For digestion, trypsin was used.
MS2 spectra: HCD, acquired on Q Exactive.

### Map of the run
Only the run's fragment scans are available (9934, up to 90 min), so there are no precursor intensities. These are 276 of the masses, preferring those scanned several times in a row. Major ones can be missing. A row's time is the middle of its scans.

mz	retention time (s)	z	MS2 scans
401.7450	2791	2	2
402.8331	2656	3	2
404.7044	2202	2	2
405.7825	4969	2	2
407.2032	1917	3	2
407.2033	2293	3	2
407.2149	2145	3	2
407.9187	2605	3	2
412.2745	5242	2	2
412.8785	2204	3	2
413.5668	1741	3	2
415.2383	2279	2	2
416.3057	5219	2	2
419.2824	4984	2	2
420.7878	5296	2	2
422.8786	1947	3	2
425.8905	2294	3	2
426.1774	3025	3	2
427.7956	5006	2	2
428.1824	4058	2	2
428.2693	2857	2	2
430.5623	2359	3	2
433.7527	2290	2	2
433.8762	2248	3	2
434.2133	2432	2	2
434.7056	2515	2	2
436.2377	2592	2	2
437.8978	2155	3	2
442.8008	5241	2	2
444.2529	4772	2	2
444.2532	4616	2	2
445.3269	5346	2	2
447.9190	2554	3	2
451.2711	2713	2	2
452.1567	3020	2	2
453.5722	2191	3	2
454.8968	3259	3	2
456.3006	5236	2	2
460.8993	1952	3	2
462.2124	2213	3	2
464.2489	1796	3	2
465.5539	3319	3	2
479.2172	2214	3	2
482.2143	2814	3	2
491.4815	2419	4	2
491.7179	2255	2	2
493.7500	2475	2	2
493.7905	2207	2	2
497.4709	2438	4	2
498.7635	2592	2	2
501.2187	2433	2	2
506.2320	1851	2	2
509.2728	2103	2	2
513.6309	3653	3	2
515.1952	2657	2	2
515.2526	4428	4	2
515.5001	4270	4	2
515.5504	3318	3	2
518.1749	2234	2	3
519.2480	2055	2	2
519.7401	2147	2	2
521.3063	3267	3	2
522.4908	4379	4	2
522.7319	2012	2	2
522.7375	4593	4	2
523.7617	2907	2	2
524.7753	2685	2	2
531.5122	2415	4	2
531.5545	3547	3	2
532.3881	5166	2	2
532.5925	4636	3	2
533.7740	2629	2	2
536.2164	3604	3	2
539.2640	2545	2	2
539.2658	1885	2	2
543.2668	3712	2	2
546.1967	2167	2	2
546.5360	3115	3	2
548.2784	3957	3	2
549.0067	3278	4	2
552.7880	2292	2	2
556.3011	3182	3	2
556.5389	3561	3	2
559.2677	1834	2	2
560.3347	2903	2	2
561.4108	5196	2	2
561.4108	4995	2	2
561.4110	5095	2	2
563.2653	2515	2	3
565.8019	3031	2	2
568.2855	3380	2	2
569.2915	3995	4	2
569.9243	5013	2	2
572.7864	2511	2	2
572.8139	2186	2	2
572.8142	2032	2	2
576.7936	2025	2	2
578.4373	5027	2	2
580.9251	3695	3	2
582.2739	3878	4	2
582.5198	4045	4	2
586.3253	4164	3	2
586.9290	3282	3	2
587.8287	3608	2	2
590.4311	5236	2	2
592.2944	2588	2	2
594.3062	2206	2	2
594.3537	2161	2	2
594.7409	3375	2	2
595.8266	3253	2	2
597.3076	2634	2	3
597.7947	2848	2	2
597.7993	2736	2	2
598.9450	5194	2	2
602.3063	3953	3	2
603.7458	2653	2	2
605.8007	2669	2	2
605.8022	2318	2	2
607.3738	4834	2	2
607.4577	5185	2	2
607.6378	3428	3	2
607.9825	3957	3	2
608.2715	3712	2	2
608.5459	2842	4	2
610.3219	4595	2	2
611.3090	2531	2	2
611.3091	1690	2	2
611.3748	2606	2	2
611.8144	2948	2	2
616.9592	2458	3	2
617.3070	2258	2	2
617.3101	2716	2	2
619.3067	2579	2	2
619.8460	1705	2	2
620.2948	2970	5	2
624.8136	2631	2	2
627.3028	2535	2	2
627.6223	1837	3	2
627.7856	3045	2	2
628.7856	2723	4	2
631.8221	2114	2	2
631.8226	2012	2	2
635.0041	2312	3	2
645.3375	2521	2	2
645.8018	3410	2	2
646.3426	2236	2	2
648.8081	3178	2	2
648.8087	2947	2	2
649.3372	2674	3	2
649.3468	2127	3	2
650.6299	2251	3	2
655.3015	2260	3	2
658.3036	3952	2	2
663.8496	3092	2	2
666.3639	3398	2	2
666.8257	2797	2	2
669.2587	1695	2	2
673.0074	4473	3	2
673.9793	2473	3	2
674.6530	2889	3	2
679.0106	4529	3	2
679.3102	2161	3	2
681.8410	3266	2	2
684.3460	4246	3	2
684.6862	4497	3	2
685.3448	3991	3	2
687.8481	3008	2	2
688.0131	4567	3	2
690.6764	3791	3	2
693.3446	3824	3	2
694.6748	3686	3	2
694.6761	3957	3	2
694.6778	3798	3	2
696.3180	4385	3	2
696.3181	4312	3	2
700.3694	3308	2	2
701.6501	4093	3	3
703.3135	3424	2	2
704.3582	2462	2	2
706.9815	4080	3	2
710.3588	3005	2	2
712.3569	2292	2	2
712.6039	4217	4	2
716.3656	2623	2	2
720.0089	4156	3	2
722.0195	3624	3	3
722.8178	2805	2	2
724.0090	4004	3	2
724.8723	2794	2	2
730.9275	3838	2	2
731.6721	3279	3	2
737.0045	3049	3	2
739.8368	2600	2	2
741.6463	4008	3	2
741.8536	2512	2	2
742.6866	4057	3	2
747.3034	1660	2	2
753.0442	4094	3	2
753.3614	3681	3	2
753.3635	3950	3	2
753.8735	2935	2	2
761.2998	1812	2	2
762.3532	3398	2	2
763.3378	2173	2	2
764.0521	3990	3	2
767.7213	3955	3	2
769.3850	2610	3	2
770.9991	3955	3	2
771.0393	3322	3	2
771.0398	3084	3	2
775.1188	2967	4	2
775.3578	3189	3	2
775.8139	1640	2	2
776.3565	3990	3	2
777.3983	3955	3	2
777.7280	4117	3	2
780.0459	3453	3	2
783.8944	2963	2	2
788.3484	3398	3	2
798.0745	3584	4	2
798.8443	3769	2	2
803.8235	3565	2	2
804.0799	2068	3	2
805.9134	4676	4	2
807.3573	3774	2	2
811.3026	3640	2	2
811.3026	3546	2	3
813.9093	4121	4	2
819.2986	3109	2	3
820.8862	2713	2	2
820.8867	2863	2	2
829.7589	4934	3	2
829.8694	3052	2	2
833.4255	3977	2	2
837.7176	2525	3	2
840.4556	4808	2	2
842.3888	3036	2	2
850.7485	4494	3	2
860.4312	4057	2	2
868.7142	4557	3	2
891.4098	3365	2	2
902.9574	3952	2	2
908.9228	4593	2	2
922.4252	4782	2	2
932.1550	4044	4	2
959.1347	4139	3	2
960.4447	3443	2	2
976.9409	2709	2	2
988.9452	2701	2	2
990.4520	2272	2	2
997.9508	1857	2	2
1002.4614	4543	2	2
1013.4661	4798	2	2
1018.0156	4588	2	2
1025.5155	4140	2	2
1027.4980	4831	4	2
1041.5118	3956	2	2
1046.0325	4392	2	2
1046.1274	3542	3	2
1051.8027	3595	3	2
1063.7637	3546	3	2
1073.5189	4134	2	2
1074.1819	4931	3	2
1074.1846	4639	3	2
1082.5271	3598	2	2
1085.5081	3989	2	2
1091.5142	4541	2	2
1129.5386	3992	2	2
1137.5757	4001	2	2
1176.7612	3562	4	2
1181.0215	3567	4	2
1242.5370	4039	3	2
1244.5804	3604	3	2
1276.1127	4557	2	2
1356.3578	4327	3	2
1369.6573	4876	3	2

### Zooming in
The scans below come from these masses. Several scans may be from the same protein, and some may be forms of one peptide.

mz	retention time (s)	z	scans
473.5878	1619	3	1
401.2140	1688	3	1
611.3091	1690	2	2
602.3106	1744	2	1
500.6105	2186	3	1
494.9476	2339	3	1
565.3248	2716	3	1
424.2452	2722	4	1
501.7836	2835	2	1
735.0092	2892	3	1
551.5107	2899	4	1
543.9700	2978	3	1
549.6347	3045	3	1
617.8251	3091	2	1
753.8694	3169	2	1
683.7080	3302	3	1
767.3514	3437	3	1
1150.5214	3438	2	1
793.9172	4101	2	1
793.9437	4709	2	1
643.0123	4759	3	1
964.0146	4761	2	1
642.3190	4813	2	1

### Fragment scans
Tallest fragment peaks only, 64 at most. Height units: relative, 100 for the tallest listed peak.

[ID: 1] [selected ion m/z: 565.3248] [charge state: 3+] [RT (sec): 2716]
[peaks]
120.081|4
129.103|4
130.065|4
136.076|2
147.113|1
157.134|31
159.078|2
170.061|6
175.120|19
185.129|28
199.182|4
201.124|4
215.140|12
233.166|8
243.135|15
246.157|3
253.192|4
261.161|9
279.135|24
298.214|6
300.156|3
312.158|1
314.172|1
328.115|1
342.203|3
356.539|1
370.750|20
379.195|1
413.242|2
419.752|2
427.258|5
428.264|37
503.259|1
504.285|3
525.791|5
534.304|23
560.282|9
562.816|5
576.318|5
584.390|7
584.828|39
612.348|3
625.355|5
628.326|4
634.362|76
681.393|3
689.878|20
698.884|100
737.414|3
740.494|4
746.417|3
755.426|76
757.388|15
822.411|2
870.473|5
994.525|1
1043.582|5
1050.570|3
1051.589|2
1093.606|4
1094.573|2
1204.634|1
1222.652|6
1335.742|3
Fragment assignments: 175.120 is y1+, 584.390 is y5+, 740.494 is y6+, 370.750 is y6++, 428.264 is y7++, 534.304 is y9++, 584.828 is y10++, 634.362 is y11++, 698.884 is y12++, 755.426 is y13++, 185.129 is b2+, 298.214 is b3+, 427.258 is b4+, 419.752 is y7-NH3++, 1050.570 is y9-NH3+, 525.791 is y9-NH3++, 576.318 is y10-NH3++, 625.355 is y11-H2O++, 689.878 is y12-H2O++, 746.417 is y13-H2O++, 157.134 is a2+, 201.124 is int(VT), 215.140 is int(IE-CO), 243.135 is int(IE), 328.115 is int(PDD), 342.203 is int(IEV)
Shortlist:
1. ALIEVTPDDRPALKR [99%]

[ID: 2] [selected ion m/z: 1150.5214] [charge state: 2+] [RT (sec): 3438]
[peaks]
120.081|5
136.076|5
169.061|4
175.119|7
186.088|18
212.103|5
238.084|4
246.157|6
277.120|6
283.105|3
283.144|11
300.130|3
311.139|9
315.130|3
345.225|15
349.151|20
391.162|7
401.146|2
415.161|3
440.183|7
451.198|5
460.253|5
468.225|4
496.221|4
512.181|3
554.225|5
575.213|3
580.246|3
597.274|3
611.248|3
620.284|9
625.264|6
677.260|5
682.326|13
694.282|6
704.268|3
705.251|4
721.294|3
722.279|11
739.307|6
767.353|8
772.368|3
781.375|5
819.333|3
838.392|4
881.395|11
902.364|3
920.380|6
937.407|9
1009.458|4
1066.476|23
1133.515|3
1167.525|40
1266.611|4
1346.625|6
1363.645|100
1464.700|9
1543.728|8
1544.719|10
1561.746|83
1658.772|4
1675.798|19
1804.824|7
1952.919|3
Fragment assignments: 175.119 is y1+, 246.157 is y2+, 345.225 is y3+, 460.253 is y4+, 620.284 is y5+, 767.353 is y6+, 881.395 is y7+, 1009.458 is y8+, 1066.476 is y9+, 1167.525 is y10+, 1363.645 is y12+, 682.326 is y12++, 1464.700 is y13+, 1561.746 is y14+, 781.375 is y14++, 1675.798 is y15+, 838.392 is y15++, 1804.824 is y16+, 186.088 is b2+, 349.151 is b3+, 496.221 is b4+, 625.264 is b5+, 739.307 is b6+, 937.407 is b8+, 1346.625 is y12-NH3+, 1543.728 is y14-H2O+, 1544.719 is y14-NH3+, 772.368 is y14-H2O++, 1658.772 is y15-NH3+, 169.061 is b2-NH3+, 721.294 is b6-H2O+, 722.279 is b6-NH3+, 819.333 is b7-NH3+, 920.380 is b8-NH3+, 468.225 is a4+, 212.103 is int(NP), 277.120 is int(FE), 283.144 is int(YF-CO), 300.130 is int(GQN), 311.139 is int(YF), 391.162 is int(FEN), 440.183 is int(YFE), 554.225 is int(YFEN), 120.081 is imm(F), 136.076 is imm(Y)
Shortlist:
1. GQYFENPTPVTGQNFC(cam)DVAR [99%]

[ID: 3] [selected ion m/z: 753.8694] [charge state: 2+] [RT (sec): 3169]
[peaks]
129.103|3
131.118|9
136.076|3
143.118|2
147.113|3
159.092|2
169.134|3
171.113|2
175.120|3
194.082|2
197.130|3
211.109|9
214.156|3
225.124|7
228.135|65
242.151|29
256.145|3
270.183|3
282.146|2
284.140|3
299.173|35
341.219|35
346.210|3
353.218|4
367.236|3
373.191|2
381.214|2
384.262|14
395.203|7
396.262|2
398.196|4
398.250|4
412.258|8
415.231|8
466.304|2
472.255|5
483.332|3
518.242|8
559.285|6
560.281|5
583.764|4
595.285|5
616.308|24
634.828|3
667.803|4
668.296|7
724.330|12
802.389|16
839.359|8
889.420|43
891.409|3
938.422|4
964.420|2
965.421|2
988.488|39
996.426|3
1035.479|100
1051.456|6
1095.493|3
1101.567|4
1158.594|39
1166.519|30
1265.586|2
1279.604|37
Fragment assignments: 175.120 is y1+, 395.203 is y3+, 595.285 is y5+, 724.330 is y6+, 839.359 is y7+, 938.422 is y8+, 1035.479 is y9+, 518.242 is y9++, 1166.519 is y10+, 583.764 is y10++, 1279.604 is y11+, 228.135 is b2+, 341.219 is b3+, 211.109 is b2-NH3+, 169.134 is int(PV-CO), 197.130 is int(PV), 214.156 is int(QI-CO), 242.151 is int(QI), 373.191 is int(QIM), 136.076 is imm(Y)
Shortlist:
1. VQIMPVDEAEGYR [99%]

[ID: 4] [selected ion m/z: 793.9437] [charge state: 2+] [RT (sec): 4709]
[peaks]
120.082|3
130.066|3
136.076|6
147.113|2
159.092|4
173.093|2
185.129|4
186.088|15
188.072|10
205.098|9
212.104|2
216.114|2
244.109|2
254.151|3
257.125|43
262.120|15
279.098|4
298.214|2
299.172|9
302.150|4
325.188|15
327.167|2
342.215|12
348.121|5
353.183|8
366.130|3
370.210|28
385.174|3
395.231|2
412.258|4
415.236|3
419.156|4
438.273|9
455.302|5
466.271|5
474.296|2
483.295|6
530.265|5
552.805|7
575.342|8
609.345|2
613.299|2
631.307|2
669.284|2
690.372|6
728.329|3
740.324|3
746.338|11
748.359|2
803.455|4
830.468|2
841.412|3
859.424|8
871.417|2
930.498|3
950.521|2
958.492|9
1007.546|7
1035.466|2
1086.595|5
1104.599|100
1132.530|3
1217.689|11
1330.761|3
Fragment assignments: 147.113 is y1+, 474.296 is y4+, 575.342 is y5+, 690.372 is y6+, 803.455 is y7+, 950.521 is y8+, 1007.546 is y9+, 1104.599 is y10+, 552.805 is y10++, 1217.689 is y11+, 609.345 is y11++, 1330.761 is y12+, 186.088 is b2+, 257.125 is b3+, 370.210 is b4+, 483.295 is b5+, 1086.595 is y10-H2O+, 353.183 is b4-NH3+, 466.271 is b5-NH3+, 342.215 is a4+, 455.302 is a5+, 185.129 is int(AL), 205.098 is int(GF), 298.214 is int(ALL), 299.172 is int(NAL), 302.150 is int(PGF), 412.258 is int(NALL), 415.236 is int(LPGF), 530.265 is int(PGFID), 120.082 is imm(F)
Shortlist:
1. ANALLPGFIDTDLVK [99%]

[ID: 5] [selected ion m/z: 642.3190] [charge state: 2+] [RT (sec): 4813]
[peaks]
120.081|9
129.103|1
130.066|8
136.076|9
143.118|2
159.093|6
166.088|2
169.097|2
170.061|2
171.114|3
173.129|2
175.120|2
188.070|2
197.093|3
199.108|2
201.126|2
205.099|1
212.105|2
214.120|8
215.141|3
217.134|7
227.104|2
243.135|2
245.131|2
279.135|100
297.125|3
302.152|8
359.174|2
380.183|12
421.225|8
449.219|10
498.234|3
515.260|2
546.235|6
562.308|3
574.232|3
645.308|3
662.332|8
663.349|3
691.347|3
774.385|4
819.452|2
Fragment assignments: 279.135 is y2+, 380.183 is y3+, 214.120 is b2+, 515.260 is b5+, 662.332 is b6+, 197.093 is b2-NH3+, 498.234 is b5-NH3+, 645.308 is b6-NH3+, 171.114 is int(TP-CO), 199.108 is int(TP), 205.099 is int(FG), 212.105 is int(NP), 215.141 is int(IE-CO), 217.134 is int(PF-CO), 243.135 is int(IE), 245.131 is int(PF), 302.152 is int(PFG), 359.174 is int(NPF), 449.219 is int(PFGF), 562.308 is int(PFGFI), 691.347 is int(PFGFIE), 120.081 is imm(F), 136.076 is imm(Y)
Shortlist:
1. VNPFGFIETPY [99%]

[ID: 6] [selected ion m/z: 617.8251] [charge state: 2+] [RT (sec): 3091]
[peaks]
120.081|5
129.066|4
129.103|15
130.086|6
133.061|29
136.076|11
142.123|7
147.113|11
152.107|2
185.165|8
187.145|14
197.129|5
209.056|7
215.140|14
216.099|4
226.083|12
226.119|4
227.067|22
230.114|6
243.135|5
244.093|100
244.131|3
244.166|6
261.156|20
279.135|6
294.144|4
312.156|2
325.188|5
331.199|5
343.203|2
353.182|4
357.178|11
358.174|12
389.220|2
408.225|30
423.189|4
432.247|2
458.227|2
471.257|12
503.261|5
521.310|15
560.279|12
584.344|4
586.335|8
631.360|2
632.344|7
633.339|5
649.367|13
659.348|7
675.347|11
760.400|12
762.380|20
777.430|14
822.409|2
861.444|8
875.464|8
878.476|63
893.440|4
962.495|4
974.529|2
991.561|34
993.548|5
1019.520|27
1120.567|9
Fragment assignments: 147.113 is y1+, 261.156 is y2+, 408.225 is y3+, 521.310 is y4+, 649.367 is y5+, 325.188 is y5++, 777.430 is y6+, 389.220 is y6++, 878.476 is y7+, 991.561 is y8+, 244.093 is b2+, 357.178 is b3+, 458.227 is b4+, 129.103 is y1-H2O+, 130.086 is y1-NH3+, 244.131 is y2-NH3+, 632.344 is y5-NH3+, 760.400 is y6-NH3+, 861.444 is y7-NH3+, 974.529 is y8-NH3+, 226.083 is b2-H2O+, 227.067 is b2-NH3+, 216.099 is a2+, 187.145 is int(IT-CO), 197.129 is int(IT-H2O), 215.140 is int(IT), 230.114 is int(TQ), 358.174 is int(TQQ), 471.257 is int(QITQ), 503.261 is int(QIFN), 120.081 is imm(F)
Shortlist:
1. DQITQQIFNK [99%]

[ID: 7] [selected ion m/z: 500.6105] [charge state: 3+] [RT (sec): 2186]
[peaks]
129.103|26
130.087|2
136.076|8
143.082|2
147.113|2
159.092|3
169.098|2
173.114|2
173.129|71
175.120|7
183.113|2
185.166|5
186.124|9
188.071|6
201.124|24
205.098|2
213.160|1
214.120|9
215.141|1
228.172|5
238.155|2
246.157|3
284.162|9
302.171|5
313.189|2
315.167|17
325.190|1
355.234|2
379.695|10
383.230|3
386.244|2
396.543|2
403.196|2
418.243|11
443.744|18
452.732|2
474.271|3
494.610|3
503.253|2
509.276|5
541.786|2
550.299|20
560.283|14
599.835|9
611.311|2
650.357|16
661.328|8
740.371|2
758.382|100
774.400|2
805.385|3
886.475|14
Fragment assignments: 175.120 is y1+, 246.157 is y2+, 418.243 is y4+, 661.328 is y7+, 758.382 is y8+, 379.695 is y8++, 886.475 is y9+, 443.744 is y9++, 550.299 is y11++, 599.835 is y12++, 650.357 is y13++, 201.124 is b2+, 302.171 is b3+, 740.371 is y8-H2O+, 183.113 is b2-H2O+, 284.162 is b3-H2O+, 383.230 is b4-H2O+, 173.129 is a2+, 494.610 is parent-H2O+++, 186.124 is int(VN-CO), 214.120 is int(VN), 215.141 is int(IT), 228.172 is int(VK), 313.189 is int(VNV), 315.167 is int(TVN)
Shortlist:
1. SITVNVKPGADATAR [50%]
2. SLTVNVKPGADATAR [50%]

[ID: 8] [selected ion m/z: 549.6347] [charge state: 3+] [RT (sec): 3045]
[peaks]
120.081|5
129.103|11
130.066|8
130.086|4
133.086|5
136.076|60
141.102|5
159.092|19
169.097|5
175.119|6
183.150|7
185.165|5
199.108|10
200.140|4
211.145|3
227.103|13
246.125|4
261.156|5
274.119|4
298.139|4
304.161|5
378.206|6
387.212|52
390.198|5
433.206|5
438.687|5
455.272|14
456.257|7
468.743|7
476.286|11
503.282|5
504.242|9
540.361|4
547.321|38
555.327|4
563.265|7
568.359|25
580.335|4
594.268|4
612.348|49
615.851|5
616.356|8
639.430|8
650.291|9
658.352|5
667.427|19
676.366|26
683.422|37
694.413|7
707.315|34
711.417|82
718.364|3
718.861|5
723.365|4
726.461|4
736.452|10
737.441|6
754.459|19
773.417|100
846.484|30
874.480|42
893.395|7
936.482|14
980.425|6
Fragment assignments: 175.119 is y1+, 476.286 is y4+, 547.321 is y5+, 676.366 is y6+, 773.417 is y7+, 387.212 is y7++, 936.482 is y8+, 468.743 is y8++, 456.257 is b4+, 555.327 is b5+, 612.348 is b6+, 711.417 is b7+, 874.480 is b8+, 658.352 is y6-H2O+, 378.206 is y7-H2O++, 683.422 is a7+, 846.484 is a8+, 199.108 is int(PE-CO), 227.103 is int(PE), 298.139 is int(PEA), 136.076 is imm(Y)
Shortlist:
1. RGELVGVYPEATISR [99%]

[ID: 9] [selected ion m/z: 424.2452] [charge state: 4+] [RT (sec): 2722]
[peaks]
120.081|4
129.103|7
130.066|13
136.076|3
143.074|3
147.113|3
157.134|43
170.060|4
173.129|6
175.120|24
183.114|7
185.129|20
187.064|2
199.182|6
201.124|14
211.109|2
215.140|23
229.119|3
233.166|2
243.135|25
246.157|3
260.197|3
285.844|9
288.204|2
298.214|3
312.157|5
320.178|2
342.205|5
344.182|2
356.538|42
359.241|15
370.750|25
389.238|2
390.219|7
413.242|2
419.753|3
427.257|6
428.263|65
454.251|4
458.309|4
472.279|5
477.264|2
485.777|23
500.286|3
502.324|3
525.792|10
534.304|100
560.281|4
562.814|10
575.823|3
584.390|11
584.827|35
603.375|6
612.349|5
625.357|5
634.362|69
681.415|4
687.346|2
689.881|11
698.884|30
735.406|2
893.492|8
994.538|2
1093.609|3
The same neutral mass as scan 1, in a different charge state and at about the same time. The peaks in common include scan 1's y1+, y5+, y6++, y7++, y9++, y10++, y11++ and y12++.
Fragment assignments: 175.120 is y1+, 584.390 is y5+, 370.750 is y6++, 428.263 is y7++, 285.844 is y7+++, 485.777 is y8++, 534.304 is y9++, 356.538 is y9+++, 584.827 is y10++, 390.219 is y10+++, 634.362 is y11++, 698.884 is y12++, 185.129 is b2+, 298.214 is b3+, 427.257 is b4+, 419.753 is y7-NH3++, 477.264 is y8-NH3++, 525.792 is y9-NH3++, 575.823 is y10-H2O++, 625.357 is y11-H2O++, 689.881 is y12-H2O++, 157.134 is a2+, 173.129 is int(VT-CO), 183.114 is int(VT-H2O), 201.124 is int(VT), 211.109 is int(EV-H2O), 215.140 is int(IE-CO), 229.119 is int(EV), 243.135 is int(IE), 342.205 is int(IEV)
Shortlist:
1. ALIEVTPDDRPALKR [99%]

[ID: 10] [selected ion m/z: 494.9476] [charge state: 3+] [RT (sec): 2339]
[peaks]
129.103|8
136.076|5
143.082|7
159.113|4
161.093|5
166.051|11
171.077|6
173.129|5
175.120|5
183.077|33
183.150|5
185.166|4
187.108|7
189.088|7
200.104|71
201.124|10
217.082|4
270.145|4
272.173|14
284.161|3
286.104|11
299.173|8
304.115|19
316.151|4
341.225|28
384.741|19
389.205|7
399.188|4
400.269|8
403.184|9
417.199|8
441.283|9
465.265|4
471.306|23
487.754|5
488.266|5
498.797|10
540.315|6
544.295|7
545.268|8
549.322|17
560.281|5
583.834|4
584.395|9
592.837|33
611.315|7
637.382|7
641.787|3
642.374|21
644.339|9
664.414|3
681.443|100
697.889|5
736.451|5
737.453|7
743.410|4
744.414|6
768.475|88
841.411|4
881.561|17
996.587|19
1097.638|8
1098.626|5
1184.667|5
Fragment assignments: 175.120 is y1+, 272.173 is y2+, 400.269 is y3+, 471.306 is y4+, 584.395 is y5+, 681.443 is y6+, 341.225 is y6++, 768.475 is y7+, 384.741 is y7++, 881.561 is y8+, 441.283 is y8++, 996.587 is y9+, 498.797 is y9++, 1097.638 is y10+, 549.322 is y10++, 1184.667 is y11+, 592.837 is y11++, 642.374 is y12++, 200.104 is b2+, 299.173 is b3+, 664.414 is y6-NH3+, 540.315 is y10-H2O++, 583.834 is y11-H2O++, 697.889 is y13-NH3++, 183.077 is b2-NH3+, 159.113 is int(VS-CO), 161.093 is int(ST-CO), 171.077 is int(ST-H2O), 173.129 is int(IS-CO), 187.108 is int(VS), 189.088 is int(ST), 201.124 is int(IS), 217.082 is int(TD), 286.104 is int(STD-H2O), 304.115 is int(STD), 316.151 is int(DIS), 403.184 is int(VSTD), 417.199 is int(STDI)
Shortlist:
1. AQVSTDISPIAKPR [99%]

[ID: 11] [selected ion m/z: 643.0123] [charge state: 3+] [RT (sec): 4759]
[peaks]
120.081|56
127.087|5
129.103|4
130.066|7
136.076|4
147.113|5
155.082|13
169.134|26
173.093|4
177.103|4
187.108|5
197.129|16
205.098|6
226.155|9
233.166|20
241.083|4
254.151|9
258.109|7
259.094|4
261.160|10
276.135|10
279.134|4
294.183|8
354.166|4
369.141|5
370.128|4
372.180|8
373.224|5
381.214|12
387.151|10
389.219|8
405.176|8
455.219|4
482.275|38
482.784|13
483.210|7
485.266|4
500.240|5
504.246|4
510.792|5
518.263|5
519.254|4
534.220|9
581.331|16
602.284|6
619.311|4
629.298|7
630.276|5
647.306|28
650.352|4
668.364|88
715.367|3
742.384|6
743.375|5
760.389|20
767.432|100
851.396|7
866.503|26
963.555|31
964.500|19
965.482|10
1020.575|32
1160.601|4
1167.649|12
Fragment assignments: 147.113 is y1+, 294.183 is y2+, 381.214 is y3+, 581.331 is y5+, 668.364 is y6+, 767.432 is y7+, 866.503 is y8+, 963.555 is y9+, 1020.575 is y10+, 510.792 is y10++, 1167.649 is y11+, 261.160 is b2+, 389.219 is b3+, 518.263 is b4+, 647.306 is b5+, 760.389 is b6+, 1160.601 is b10+, 129.103 is y1-H2O+, 650.352 is y6-H2O+, 629.298 is b5-H2O+, 630.276 is b5-NH3+, 742.384 is b6-H2O+, 233.166 is a2+, 619.311 is a5+, 127.087 is int(GP-CO), 155.082 is int(GP), 169.134 is int(PV-CO), 177.103 is int(FG-CO), 187.108 is int(VS), 197.129 is int(PV), 205.098 is int(FG), 241.083 is int(EE-H2O), 254.151 is int(GPV), 258.109 is int(QE), 259.094 is int(EE), 276.135 is int(FQ), 354.166 is int(EEI-H2O), 369.141 is int(QEE-H2O), 372.180 is int(EEI), 387.151 is int(QEE), 405.176 is int(FQE), 500.240 is int(QEEI), 534.220 is int(FQEE), 120.081 is imm(F)
Shortlist:
1. IFQEEIFGPVVSVTSFK [99%]

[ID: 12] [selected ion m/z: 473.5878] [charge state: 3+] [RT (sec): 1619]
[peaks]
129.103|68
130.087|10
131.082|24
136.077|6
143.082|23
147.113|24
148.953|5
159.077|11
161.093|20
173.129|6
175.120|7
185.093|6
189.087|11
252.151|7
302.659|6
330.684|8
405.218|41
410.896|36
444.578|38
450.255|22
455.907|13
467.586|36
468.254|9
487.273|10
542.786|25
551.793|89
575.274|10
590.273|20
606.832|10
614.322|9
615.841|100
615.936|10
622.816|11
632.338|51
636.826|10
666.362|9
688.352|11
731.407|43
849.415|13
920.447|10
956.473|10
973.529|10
Fragment assignments: 147.113 is y1+, 252.151 is y4++, 632.338 is y5+, 731.407 is y6+, 973.529 is y8+, 487.273 is y8++, 551.793 is y9++, 615.841 is y10++, 410.896 is y10+++, 666.362 is y11++, 444.578 is y11+++, 189.087 is b2+, 575.274 is b5+, 688.352 is b6+, 636.826 is b11++, 129.103 is y1-H2O+, 130.087 is y1-NH3+, 614.322 is y5-H2O+, 542.786 is y9-H2O++, 606.832 is y10-H2O++, 161.093 is a2+, 467.586 is parent-H2O+++
Shortlist:
1. STKEELVERAEK [99%]

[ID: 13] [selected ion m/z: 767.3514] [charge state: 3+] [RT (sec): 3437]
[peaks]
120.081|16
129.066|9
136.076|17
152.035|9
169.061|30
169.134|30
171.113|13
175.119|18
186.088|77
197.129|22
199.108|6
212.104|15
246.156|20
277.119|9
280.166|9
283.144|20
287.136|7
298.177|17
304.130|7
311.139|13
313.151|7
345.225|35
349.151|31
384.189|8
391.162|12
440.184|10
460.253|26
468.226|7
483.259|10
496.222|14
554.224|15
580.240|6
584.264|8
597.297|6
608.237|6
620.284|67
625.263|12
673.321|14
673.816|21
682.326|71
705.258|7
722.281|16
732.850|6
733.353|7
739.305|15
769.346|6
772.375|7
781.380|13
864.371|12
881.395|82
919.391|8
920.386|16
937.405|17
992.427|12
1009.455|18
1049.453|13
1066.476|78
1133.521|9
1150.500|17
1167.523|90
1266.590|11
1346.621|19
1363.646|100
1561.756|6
Same neutral mass as scan 2, at another charge and at about the same time. The peaks in common include that scan's y7+, y8+, y9+, y10+, y12+, y12++, y14+ and y14++.
Fragment assignments: 175.119 is y1+, 246.156 is y2+, 345.225 is y3+, 460.253 is y4+, 620.284 is y5+, 881.395 is y7+, 1009.455 is y8+, 1066.476 is y9+, 1167.523 is y10+, 584.264 is y10++, 1266.590 is y11+, 1363.646 is y12+, 682.326 is y12++, 732.850 is y13++, 1561.756 is y14+, 781.380 is y14++, 186.088 is b2+, 349.151 is b3+, 496.222 is b4+, 625.263 is b5+, 739.305 is b6+, 937.405 is b8+, 1133.521 is b10+, 864.371 is y7-NH3+, 992.427 is y8-NH3+, 1049.453 is y9-NH3+, 1150.500 is y10-NH3+, 1346.621 is y12-NH3+, 673.321 is y12-H2O++, 673.816 is y12-NH3++, 772.375 is y14-H2O++, 169.061 is b2-NH3+, 608.237 is b5-NH3+, 722.281 is b6-NH3+, 919.391 is b8-H2O+, 920.386 is b8-NH3+, 468.226 is a4+, 169.134 is int(PV-CO), 171.113 is int(VA), 197.129 is int(PV), 199.108 is int(PT), 212.104 is int(NP), 277.119 is int(FE), 280.166 is int(TPV-H2O), 283.144 is int(YF-CO), 287.136 is int(TGQ), 298.177 is int(TPV), 311.139 is int(YF), 313.151 is int(NPT), 391.162 is int(FEN), 440.184 is int(YFE), 483.259 is int(PVTGQ), 554.224 is int(YFEN), 597.297 is int(PVTGQN), 120.081 is imm(F), 136.076 is imm(Y), 733.353 is y13++ iso1
Shortlist:
1. GQYFENPTPVTGQNFC(cam)DVAR [99%]

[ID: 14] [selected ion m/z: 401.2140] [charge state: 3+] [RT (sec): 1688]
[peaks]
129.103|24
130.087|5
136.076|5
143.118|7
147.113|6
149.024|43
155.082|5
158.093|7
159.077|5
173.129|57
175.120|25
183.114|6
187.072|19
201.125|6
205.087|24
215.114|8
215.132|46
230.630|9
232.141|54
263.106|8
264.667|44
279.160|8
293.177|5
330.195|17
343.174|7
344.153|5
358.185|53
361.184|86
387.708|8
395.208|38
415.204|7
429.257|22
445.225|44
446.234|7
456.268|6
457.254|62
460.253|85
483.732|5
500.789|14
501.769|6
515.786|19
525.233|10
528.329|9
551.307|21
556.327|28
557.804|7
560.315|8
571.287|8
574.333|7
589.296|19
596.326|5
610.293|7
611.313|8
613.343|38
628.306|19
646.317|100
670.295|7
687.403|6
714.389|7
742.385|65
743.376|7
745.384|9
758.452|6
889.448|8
Fragment assignments: 175.120 is y1+, 232.141 is y2+, 361.184 is y3+, 460.253 is y4+, 230.630 is y4++, 589.296 is y5+, 646.317 is y6+, 745.384 is y7+, 557.804 is y10++, 358.185 is b3+, 457.254 is b4+, 556.327 is b5+, 613.343 is b6+, 742.385 is b7+, 158.093 is y1-NH3+, 215.114 is y2-NH3+, 343.174 is y3-H2O+, 571.287 is y5-H2O+, 628.306 is y6-H2O+, 429.257 is a4+, 528.329 is a5+, 714.389 is a7+, 395.208 is parent-H2O+++, 159.077 is int(GE-CO), 187.072 is int(GE)
Shortlist:
1. SNRVVGEVEGR [99%]

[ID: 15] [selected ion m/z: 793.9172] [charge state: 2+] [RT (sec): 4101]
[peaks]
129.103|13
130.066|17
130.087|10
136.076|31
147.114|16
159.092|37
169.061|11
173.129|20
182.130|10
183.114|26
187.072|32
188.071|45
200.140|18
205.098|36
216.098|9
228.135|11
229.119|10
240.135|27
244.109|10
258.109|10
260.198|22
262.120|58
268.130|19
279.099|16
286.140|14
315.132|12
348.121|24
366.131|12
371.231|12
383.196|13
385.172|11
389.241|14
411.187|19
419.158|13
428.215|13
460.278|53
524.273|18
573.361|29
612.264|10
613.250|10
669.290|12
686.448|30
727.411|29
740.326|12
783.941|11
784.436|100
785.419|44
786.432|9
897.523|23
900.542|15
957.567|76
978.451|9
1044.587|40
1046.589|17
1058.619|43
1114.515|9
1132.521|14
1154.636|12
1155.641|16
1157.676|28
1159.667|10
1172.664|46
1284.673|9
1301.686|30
Fragment assignments: 147.114 is y1+, 260.198 is y2+, 389.241 is y3+, 460.278 is y4+, 573.361 is y5+, 686.448 is y6+, 900.542 is y8+, 957.567 is y9+, 1058.619 is y10+, 1172.664 is y11+, 1301.686 is y12+, 187.072 is b2+, 286.140 is b3+, 129.103 is y1-H2O+, 130.087 is y1-NH3+, 371.231 is y3-H2O+, 1154.636 is y11-H2O+, 1155.641 is y11-NH3+, 1284.673 is y12-NH3+, 169.061 is b2-H2O+, 268.130 is b3-H2O+, 612.264 is b6-H2O+, 613.250 is b6-NH3+, 669.290 is b7-H2O+, 216.098 is int(NT), 229.119 is int(VE)
Shortlist:
1. EGVENTGDVLIAELK [99%]
Likely also present: QEGIIFIGPPSSAIR (2+), giving 258.109 is b2+, 315.132 is b3+, 428.215 is b4+, 727.411 is y7+, 784.436 is y8+, 897.523 is y9+, 1044.587 is y10+, 1157.676 is y11+

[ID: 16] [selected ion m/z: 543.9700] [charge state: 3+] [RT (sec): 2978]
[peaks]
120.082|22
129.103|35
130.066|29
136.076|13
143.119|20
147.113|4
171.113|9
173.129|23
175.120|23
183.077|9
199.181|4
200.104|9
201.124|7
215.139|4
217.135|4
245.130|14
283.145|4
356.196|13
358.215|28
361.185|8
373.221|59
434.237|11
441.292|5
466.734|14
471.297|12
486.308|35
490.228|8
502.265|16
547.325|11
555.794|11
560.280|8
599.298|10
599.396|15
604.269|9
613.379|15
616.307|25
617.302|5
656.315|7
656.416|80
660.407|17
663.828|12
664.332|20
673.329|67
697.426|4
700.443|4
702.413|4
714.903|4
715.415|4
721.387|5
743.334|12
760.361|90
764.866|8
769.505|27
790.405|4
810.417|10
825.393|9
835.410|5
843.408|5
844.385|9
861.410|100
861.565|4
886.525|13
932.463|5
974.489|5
Fragment assignments: 175.120 is y1+, 373.221 is y3+, 502.265 is y4+, 616.307 is y5+, 673.329 is y6+, 760.361 is y7+, 861.410 is y8+, 974.489 is y9+, 171.113 is b2+, 656.416 is b6+, 769.505 is b7+, 356.196 is y3-NH3+, 743.334 is y7-NH3+, 844.385 is y8-NH3+, 143.119 is a2+, 215.139 is int(IT), 217.135 is int(PF-CO), 245.130 is int(PF), 358.215 is int(PFL), 471.297 is int(PFLI), 486.308 is int(KPFL), 120.082 is imm(F)
Shortlist:
1. AVKPFLITSGNEPTR [99%]

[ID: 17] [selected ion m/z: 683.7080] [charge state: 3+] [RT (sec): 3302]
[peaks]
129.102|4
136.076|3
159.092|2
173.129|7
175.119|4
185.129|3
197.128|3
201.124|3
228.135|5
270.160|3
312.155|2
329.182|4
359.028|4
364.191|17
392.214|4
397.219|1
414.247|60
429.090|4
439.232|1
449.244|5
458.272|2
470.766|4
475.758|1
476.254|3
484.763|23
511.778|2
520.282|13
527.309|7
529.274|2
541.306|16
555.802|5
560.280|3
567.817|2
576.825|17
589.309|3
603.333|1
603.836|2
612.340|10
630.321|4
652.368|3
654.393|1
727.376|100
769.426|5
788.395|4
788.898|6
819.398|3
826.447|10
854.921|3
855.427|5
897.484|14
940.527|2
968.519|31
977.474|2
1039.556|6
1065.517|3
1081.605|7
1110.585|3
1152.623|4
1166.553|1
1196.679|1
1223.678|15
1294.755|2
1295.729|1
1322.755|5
Fragment assignments: 175.119 is y1+, 414.247 is y4+, 529.274 is y5+, 630.321 is y6+, 727.376 is y7+, 364.191 is y7++, 826.447 is y8+, 201.124 is b2+, 458.272 is b4+, 654.393 is b6+, 769.426 is b7+, 897.484 is b8+, 449.244 is b8++, 968.519 is b9+, 484.763 is b9++, 1081.605 is b10+, 541.306 is b10++, 576.825 is b11++, 1223.678 is b12+, 612.340 is b12++, 1322.755 is b13+, 397.219 is y4-NH3+, 475.758 is b9-H2O++, 476.254 is b9-NH3++, 567.817 is b11-H2O++, 603.333 is b12-H2O++, 173.129 is a2+, 940.527 is a9+, 1294.755 is a13+, 185.129 is int(AL), 197.128 is int(PV), 312.155 is int(PVD), 603.836 is b12-H2O++ iso1
Shortlist:
1. LSTRPVDQALAAVPTDPAAR [99%]

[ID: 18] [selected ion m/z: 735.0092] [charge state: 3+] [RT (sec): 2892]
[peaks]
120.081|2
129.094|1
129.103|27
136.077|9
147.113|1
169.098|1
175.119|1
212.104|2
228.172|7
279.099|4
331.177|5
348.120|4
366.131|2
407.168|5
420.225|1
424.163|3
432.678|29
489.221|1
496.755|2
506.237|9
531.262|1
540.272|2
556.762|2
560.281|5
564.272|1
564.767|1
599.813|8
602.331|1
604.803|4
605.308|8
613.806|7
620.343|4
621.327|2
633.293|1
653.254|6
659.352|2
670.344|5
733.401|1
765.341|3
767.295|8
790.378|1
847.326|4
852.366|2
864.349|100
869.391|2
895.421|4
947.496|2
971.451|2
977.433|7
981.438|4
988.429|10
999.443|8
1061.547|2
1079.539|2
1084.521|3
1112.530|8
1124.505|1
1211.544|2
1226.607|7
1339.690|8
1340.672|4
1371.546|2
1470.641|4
Fragment assignments: 175.119 is y1+, 653.254 is y5+, 767.295 is y6+, 864.349 is y7+, 432.678 is y7++, 977.433 is y8+, 489.221 is y8++, 1124.505 is y9+, 1211.544 is y10+, 1470.641 is y12+, 988.429 is y17++, 228.172 is b2+, 733.401 is b7+, 496.755 is b9++, 1079.539 is b10+, 540.272 is b10++, 1226.607 is b11+, 613.806 is b11++, 1339.690 is b12+, 670.344 is b12++, 847.326 is y7-NH3+, 424.163 is y7-NH3++, 531.262 is b10-H2O++, 604.803 is b11-H2O++, 212.104 is int(PN), 407.168 is int(PGDH), 506.237 is int(PGDHV), 605.308 is int(PGDHVV), 120.081 is imm(F)
Shortlist:
1. VKPGDHVVC(cam)SFIPNC(cam)GTC(cam)R [99%]

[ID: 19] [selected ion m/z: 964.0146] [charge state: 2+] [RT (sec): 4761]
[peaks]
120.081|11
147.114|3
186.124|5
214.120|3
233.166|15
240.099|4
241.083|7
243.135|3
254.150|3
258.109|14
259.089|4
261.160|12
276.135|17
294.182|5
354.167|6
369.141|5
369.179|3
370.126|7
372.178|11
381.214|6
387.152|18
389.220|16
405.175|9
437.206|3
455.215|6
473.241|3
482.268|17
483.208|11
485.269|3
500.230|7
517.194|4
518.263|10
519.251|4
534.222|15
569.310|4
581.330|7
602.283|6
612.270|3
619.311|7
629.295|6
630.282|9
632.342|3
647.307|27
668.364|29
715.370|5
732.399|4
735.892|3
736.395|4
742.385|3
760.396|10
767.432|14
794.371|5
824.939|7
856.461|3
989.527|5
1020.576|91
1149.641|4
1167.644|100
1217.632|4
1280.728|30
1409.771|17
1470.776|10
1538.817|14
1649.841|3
The same neutral mass as scan 11, in a different charge state and at about the same time. Shared peaks include that scan's y1+, y2+, y3+, y5+, y6+, y7+, y10+ and y11+.
Fragment assignments: 147.114 is y1+, 294.182 is y2+, 381.214 is y3+, 581.330 is y5+, 668.364 is y6+, 767.432 is y7+, 1020.576 is y10+, 1167.644 is y11+, 1280.728 is y12+, 1409.771 is y13+, 1538.817 is y14+, 261.160 is b2+, 389.220 is b3+, 518.263 is b4+, 647.307 is b5+, 760.396 is b6+, 1149.641 is y11-H2O+, 1649.841 is y15-NH3+, 824.939 is y15-H2O++, 629.295 is b5-H2O+, 630.282 is b5-NH3+, 742.385 is b6-H2O+, 233.166 is a2+, 619.311 is a5+, 732.399 is a6+, 240.099 is int(QE-H2O), 243.135 is int(EI), 254.150 is int(GPV), 258.109 is int(QE), 276.135 is int(FQ), 354.167 is int(EEI-H2O), 369.141 is int(QEE-H2O), 372.178 is int(EEI), 387.152 is int(QEE), 405.175 is int(FQE), 534.222 is int(FQEE), 120.081 is imm(F)
Shortlist:
1. IFQEEIFGPVVSVTSFK [99%]

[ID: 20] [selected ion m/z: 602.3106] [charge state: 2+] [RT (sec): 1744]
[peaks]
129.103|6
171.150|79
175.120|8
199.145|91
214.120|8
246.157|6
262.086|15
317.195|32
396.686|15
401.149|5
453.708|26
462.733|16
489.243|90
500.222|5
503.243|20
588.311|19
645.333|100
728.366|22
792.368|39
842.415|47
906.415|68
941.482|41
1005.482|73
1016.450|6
Fragment assignments: 175.120 is y1+, 246.157 is y2+, 317.195 is y3+, 489.243 is y5+, 588.311 is y6+, 645.333 is y7+, 792.368 is y8+, 396.686 is y8++, 906.415 is y9+, 453.708 is y9++, 1005.482 is y10+, 503.243 is y10++, 199.145 is b2+, 728.366 is y8-CH4SO+, 842.415 is y9-CH4SO+, 941.482 is y10-CH4SO+, 171.150 is a2+, 214.120 is int(VN), 262.086 is int(NM(ox))
Shortlist:
1. VVVNM(ox)GVGDAAR [99%]

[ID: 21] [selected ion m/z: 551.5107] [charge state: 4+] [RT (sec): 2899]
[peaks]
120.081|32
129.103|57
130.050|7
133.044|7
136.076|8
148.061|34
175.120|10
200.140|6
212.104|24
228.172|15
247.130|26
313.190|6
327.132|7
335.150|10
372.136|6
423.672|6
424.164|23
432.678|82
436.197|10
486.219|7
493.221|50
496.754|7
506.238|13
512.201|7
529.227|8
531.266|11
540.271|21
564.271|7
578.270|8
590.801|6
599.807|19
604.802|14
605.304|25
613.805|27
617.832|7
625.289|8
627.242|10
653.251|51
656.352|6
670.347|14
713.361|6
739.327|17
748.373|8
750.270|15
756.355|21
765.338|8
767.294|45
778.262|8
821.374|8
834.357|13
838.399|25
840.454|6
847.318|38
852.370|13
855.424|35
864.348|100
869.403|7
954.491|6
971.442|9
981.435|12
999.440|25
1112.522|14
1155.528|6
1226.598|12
Same neutral mass as scan 18, in a different charge state and at about the same time. Shared peaks include scan 18's b11+, b11++, b12++, y1+, y5+, y6+, y7+ and y7++.
Fragment assignments: 175.120 is y1+, 335.150 is y2+, 436.197 is y3+, 493.221 is y4+, 653.251 is y5+, 327.132 is y5++, 767.294 is y6+, 864.348 is y7+, 432.678 is y7++, 228.172 is b2+, 496.754 is b9++, 540.271 is b10++, 1226.598 is b11+, 613.805 is b11++, 670.347 is b12++, 750.270 is y6-NH3+, 847.318 is y7-NH3+, 423.672 is y7-H2O++, 424.164 is y7-NH3++, 531.266 is b10-H2O++, 604.802 is b11-H2O++, 212.104 is int(PN), 372.136 is int(PNC(cam)), 506.238 is int(PGDHV), 605.304 is int(PGDHVV), 120.081 is imm(F), 133.044 is imm(C(cam))
Shortlist:
1. VKPGDHVVC(cam)SFIPNC(cam)GTC(cam)R [98%]

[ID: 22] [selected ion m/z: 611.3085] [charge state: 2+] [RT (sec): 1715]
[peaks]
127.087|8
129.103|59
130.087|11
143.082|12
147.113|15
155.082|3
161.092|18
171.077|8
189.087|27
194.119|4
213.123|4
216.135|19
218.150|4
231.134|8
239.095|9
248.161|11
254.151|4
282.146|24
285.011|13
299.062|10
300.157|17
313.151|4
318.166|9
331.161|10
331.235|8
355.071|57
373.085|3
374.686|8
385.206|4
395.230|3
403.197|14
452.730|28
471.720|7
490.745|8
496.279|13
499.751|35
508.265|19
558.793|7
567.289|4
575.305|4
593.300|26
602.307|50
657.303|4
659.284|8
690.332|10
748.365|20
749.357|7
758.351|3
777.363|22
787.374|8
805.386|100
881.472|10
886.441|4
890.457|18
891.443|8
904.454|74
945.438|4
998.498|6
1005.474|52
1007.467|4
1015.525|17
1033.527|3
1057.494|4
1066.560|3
Fragment assignments: 147.113 is y1+, 218.150 is y2+, 331.235 is y3+, 575.305 is y5+, 690.332 is y6+, 777.363 is y7+, 1005.474 is y9+, 567.289 is y10++, 216.135 is b2+, 331.161 is b3+, 129.103 is y1-H2O+, 130.087 is y1-NH3+, 313.151 is b3-H2O+
Shortlist:
1. SKDLSDEDLAK at M+1 [99%]

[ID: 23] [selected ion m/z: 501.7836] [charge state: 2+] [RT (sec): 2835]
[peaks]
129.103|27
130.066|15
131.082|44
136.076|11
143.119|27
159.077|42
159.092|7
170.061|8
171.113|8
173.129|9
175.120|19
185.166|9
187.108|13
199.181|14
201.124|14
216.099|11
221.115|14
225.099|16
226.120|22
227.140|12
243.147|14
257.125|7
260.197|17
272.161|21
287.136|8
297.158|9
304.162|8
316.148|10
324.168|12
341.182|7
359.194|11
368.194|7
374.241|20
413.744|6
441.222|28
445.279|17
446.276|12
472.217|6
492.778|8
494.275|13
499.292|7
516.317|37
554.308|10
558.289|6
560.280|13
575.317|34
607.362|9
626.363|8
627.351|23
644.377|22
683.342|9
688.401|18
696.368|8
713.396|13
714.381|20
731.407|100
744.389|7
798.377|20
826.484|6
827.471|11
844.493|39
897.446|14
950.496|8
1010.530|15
Fragment assignments: 260.197 is y2+, 374.241 is y3+, 445.279 is y4+, 516.317 is y5+, 644.377 is y6+, 731.407 is y7+, 844.493 is y8+, 159.077 is b2+, 272.161 is b3+, 359.194 is b4+, 558.289 is b6+, 499.292 is y5-NH3+, 627.351 is y6-NH3+, 713.396 is y7-H2O+, 714.381 is y7-NH3+, 826.484 is y8-H2O+, 827.471 is y8-NH3+, 413.744 is y8-H2O++, 341.182 is b4-H2O+, 131.082 is a2+, 492.778 is parent-H2O++, 173.129 is int(LS-CO), 201.124 is int(LS), 216.099 is int(SQ), 243.147 is int(NK), 257.125 is int(AAN), 287.136 is int(SQA)
Shortlist:
1. SALSQAANKL [99%]

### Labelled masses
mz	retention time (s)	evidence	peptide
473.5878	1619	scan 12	STKEELVERAEK
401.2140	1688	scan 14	SNRVVGEVEGR
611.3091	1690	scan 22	SKDLSDEDLAK at M+1
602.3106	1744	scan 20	VVVNM(ox)GVGDAAR
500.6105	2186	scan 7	SITVNVKPGADATAR (I or L uncertain)
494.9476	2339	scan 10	AQVSTDISPIAKPR
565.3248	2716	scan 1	ALIEVTPDDRPALKR
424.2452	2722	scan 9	ALIEVTPDDRPALKR
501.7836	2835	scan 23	SALSQAANKL
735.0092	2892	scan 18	VKPGDHVVC(cam)SFIPNC(cam)GTC(cam)R
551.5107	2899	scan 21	VKPGDHVVC(cam)SFIPNC(cam)GTC(cam)R
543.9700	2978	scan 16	AVKPFLITSGNEPTR
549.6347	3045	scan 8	RGELVGVYPEATISR
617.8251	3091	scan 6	DQITQQIFNK
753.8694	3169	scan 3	VQIMPVDEAEGYR
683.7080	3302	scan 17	LSTRPVDQALAAVPTDPAAR
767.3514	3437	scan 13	GQYFENPTPVTGQNFC(cam)DVAR
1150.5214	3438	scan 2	GQYFENPTPVTGQNFC(cam)DVAR
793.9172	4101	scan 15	EGVENTGDVLIAELK
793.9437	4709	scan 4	ANALLPGFIDTDLVK
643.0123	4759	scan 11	IFQEEIFGPVVSVTSFK
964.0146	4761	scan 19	IFQEEIFGPVVSVTSFK
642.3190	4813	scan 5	VNPFGFIETPY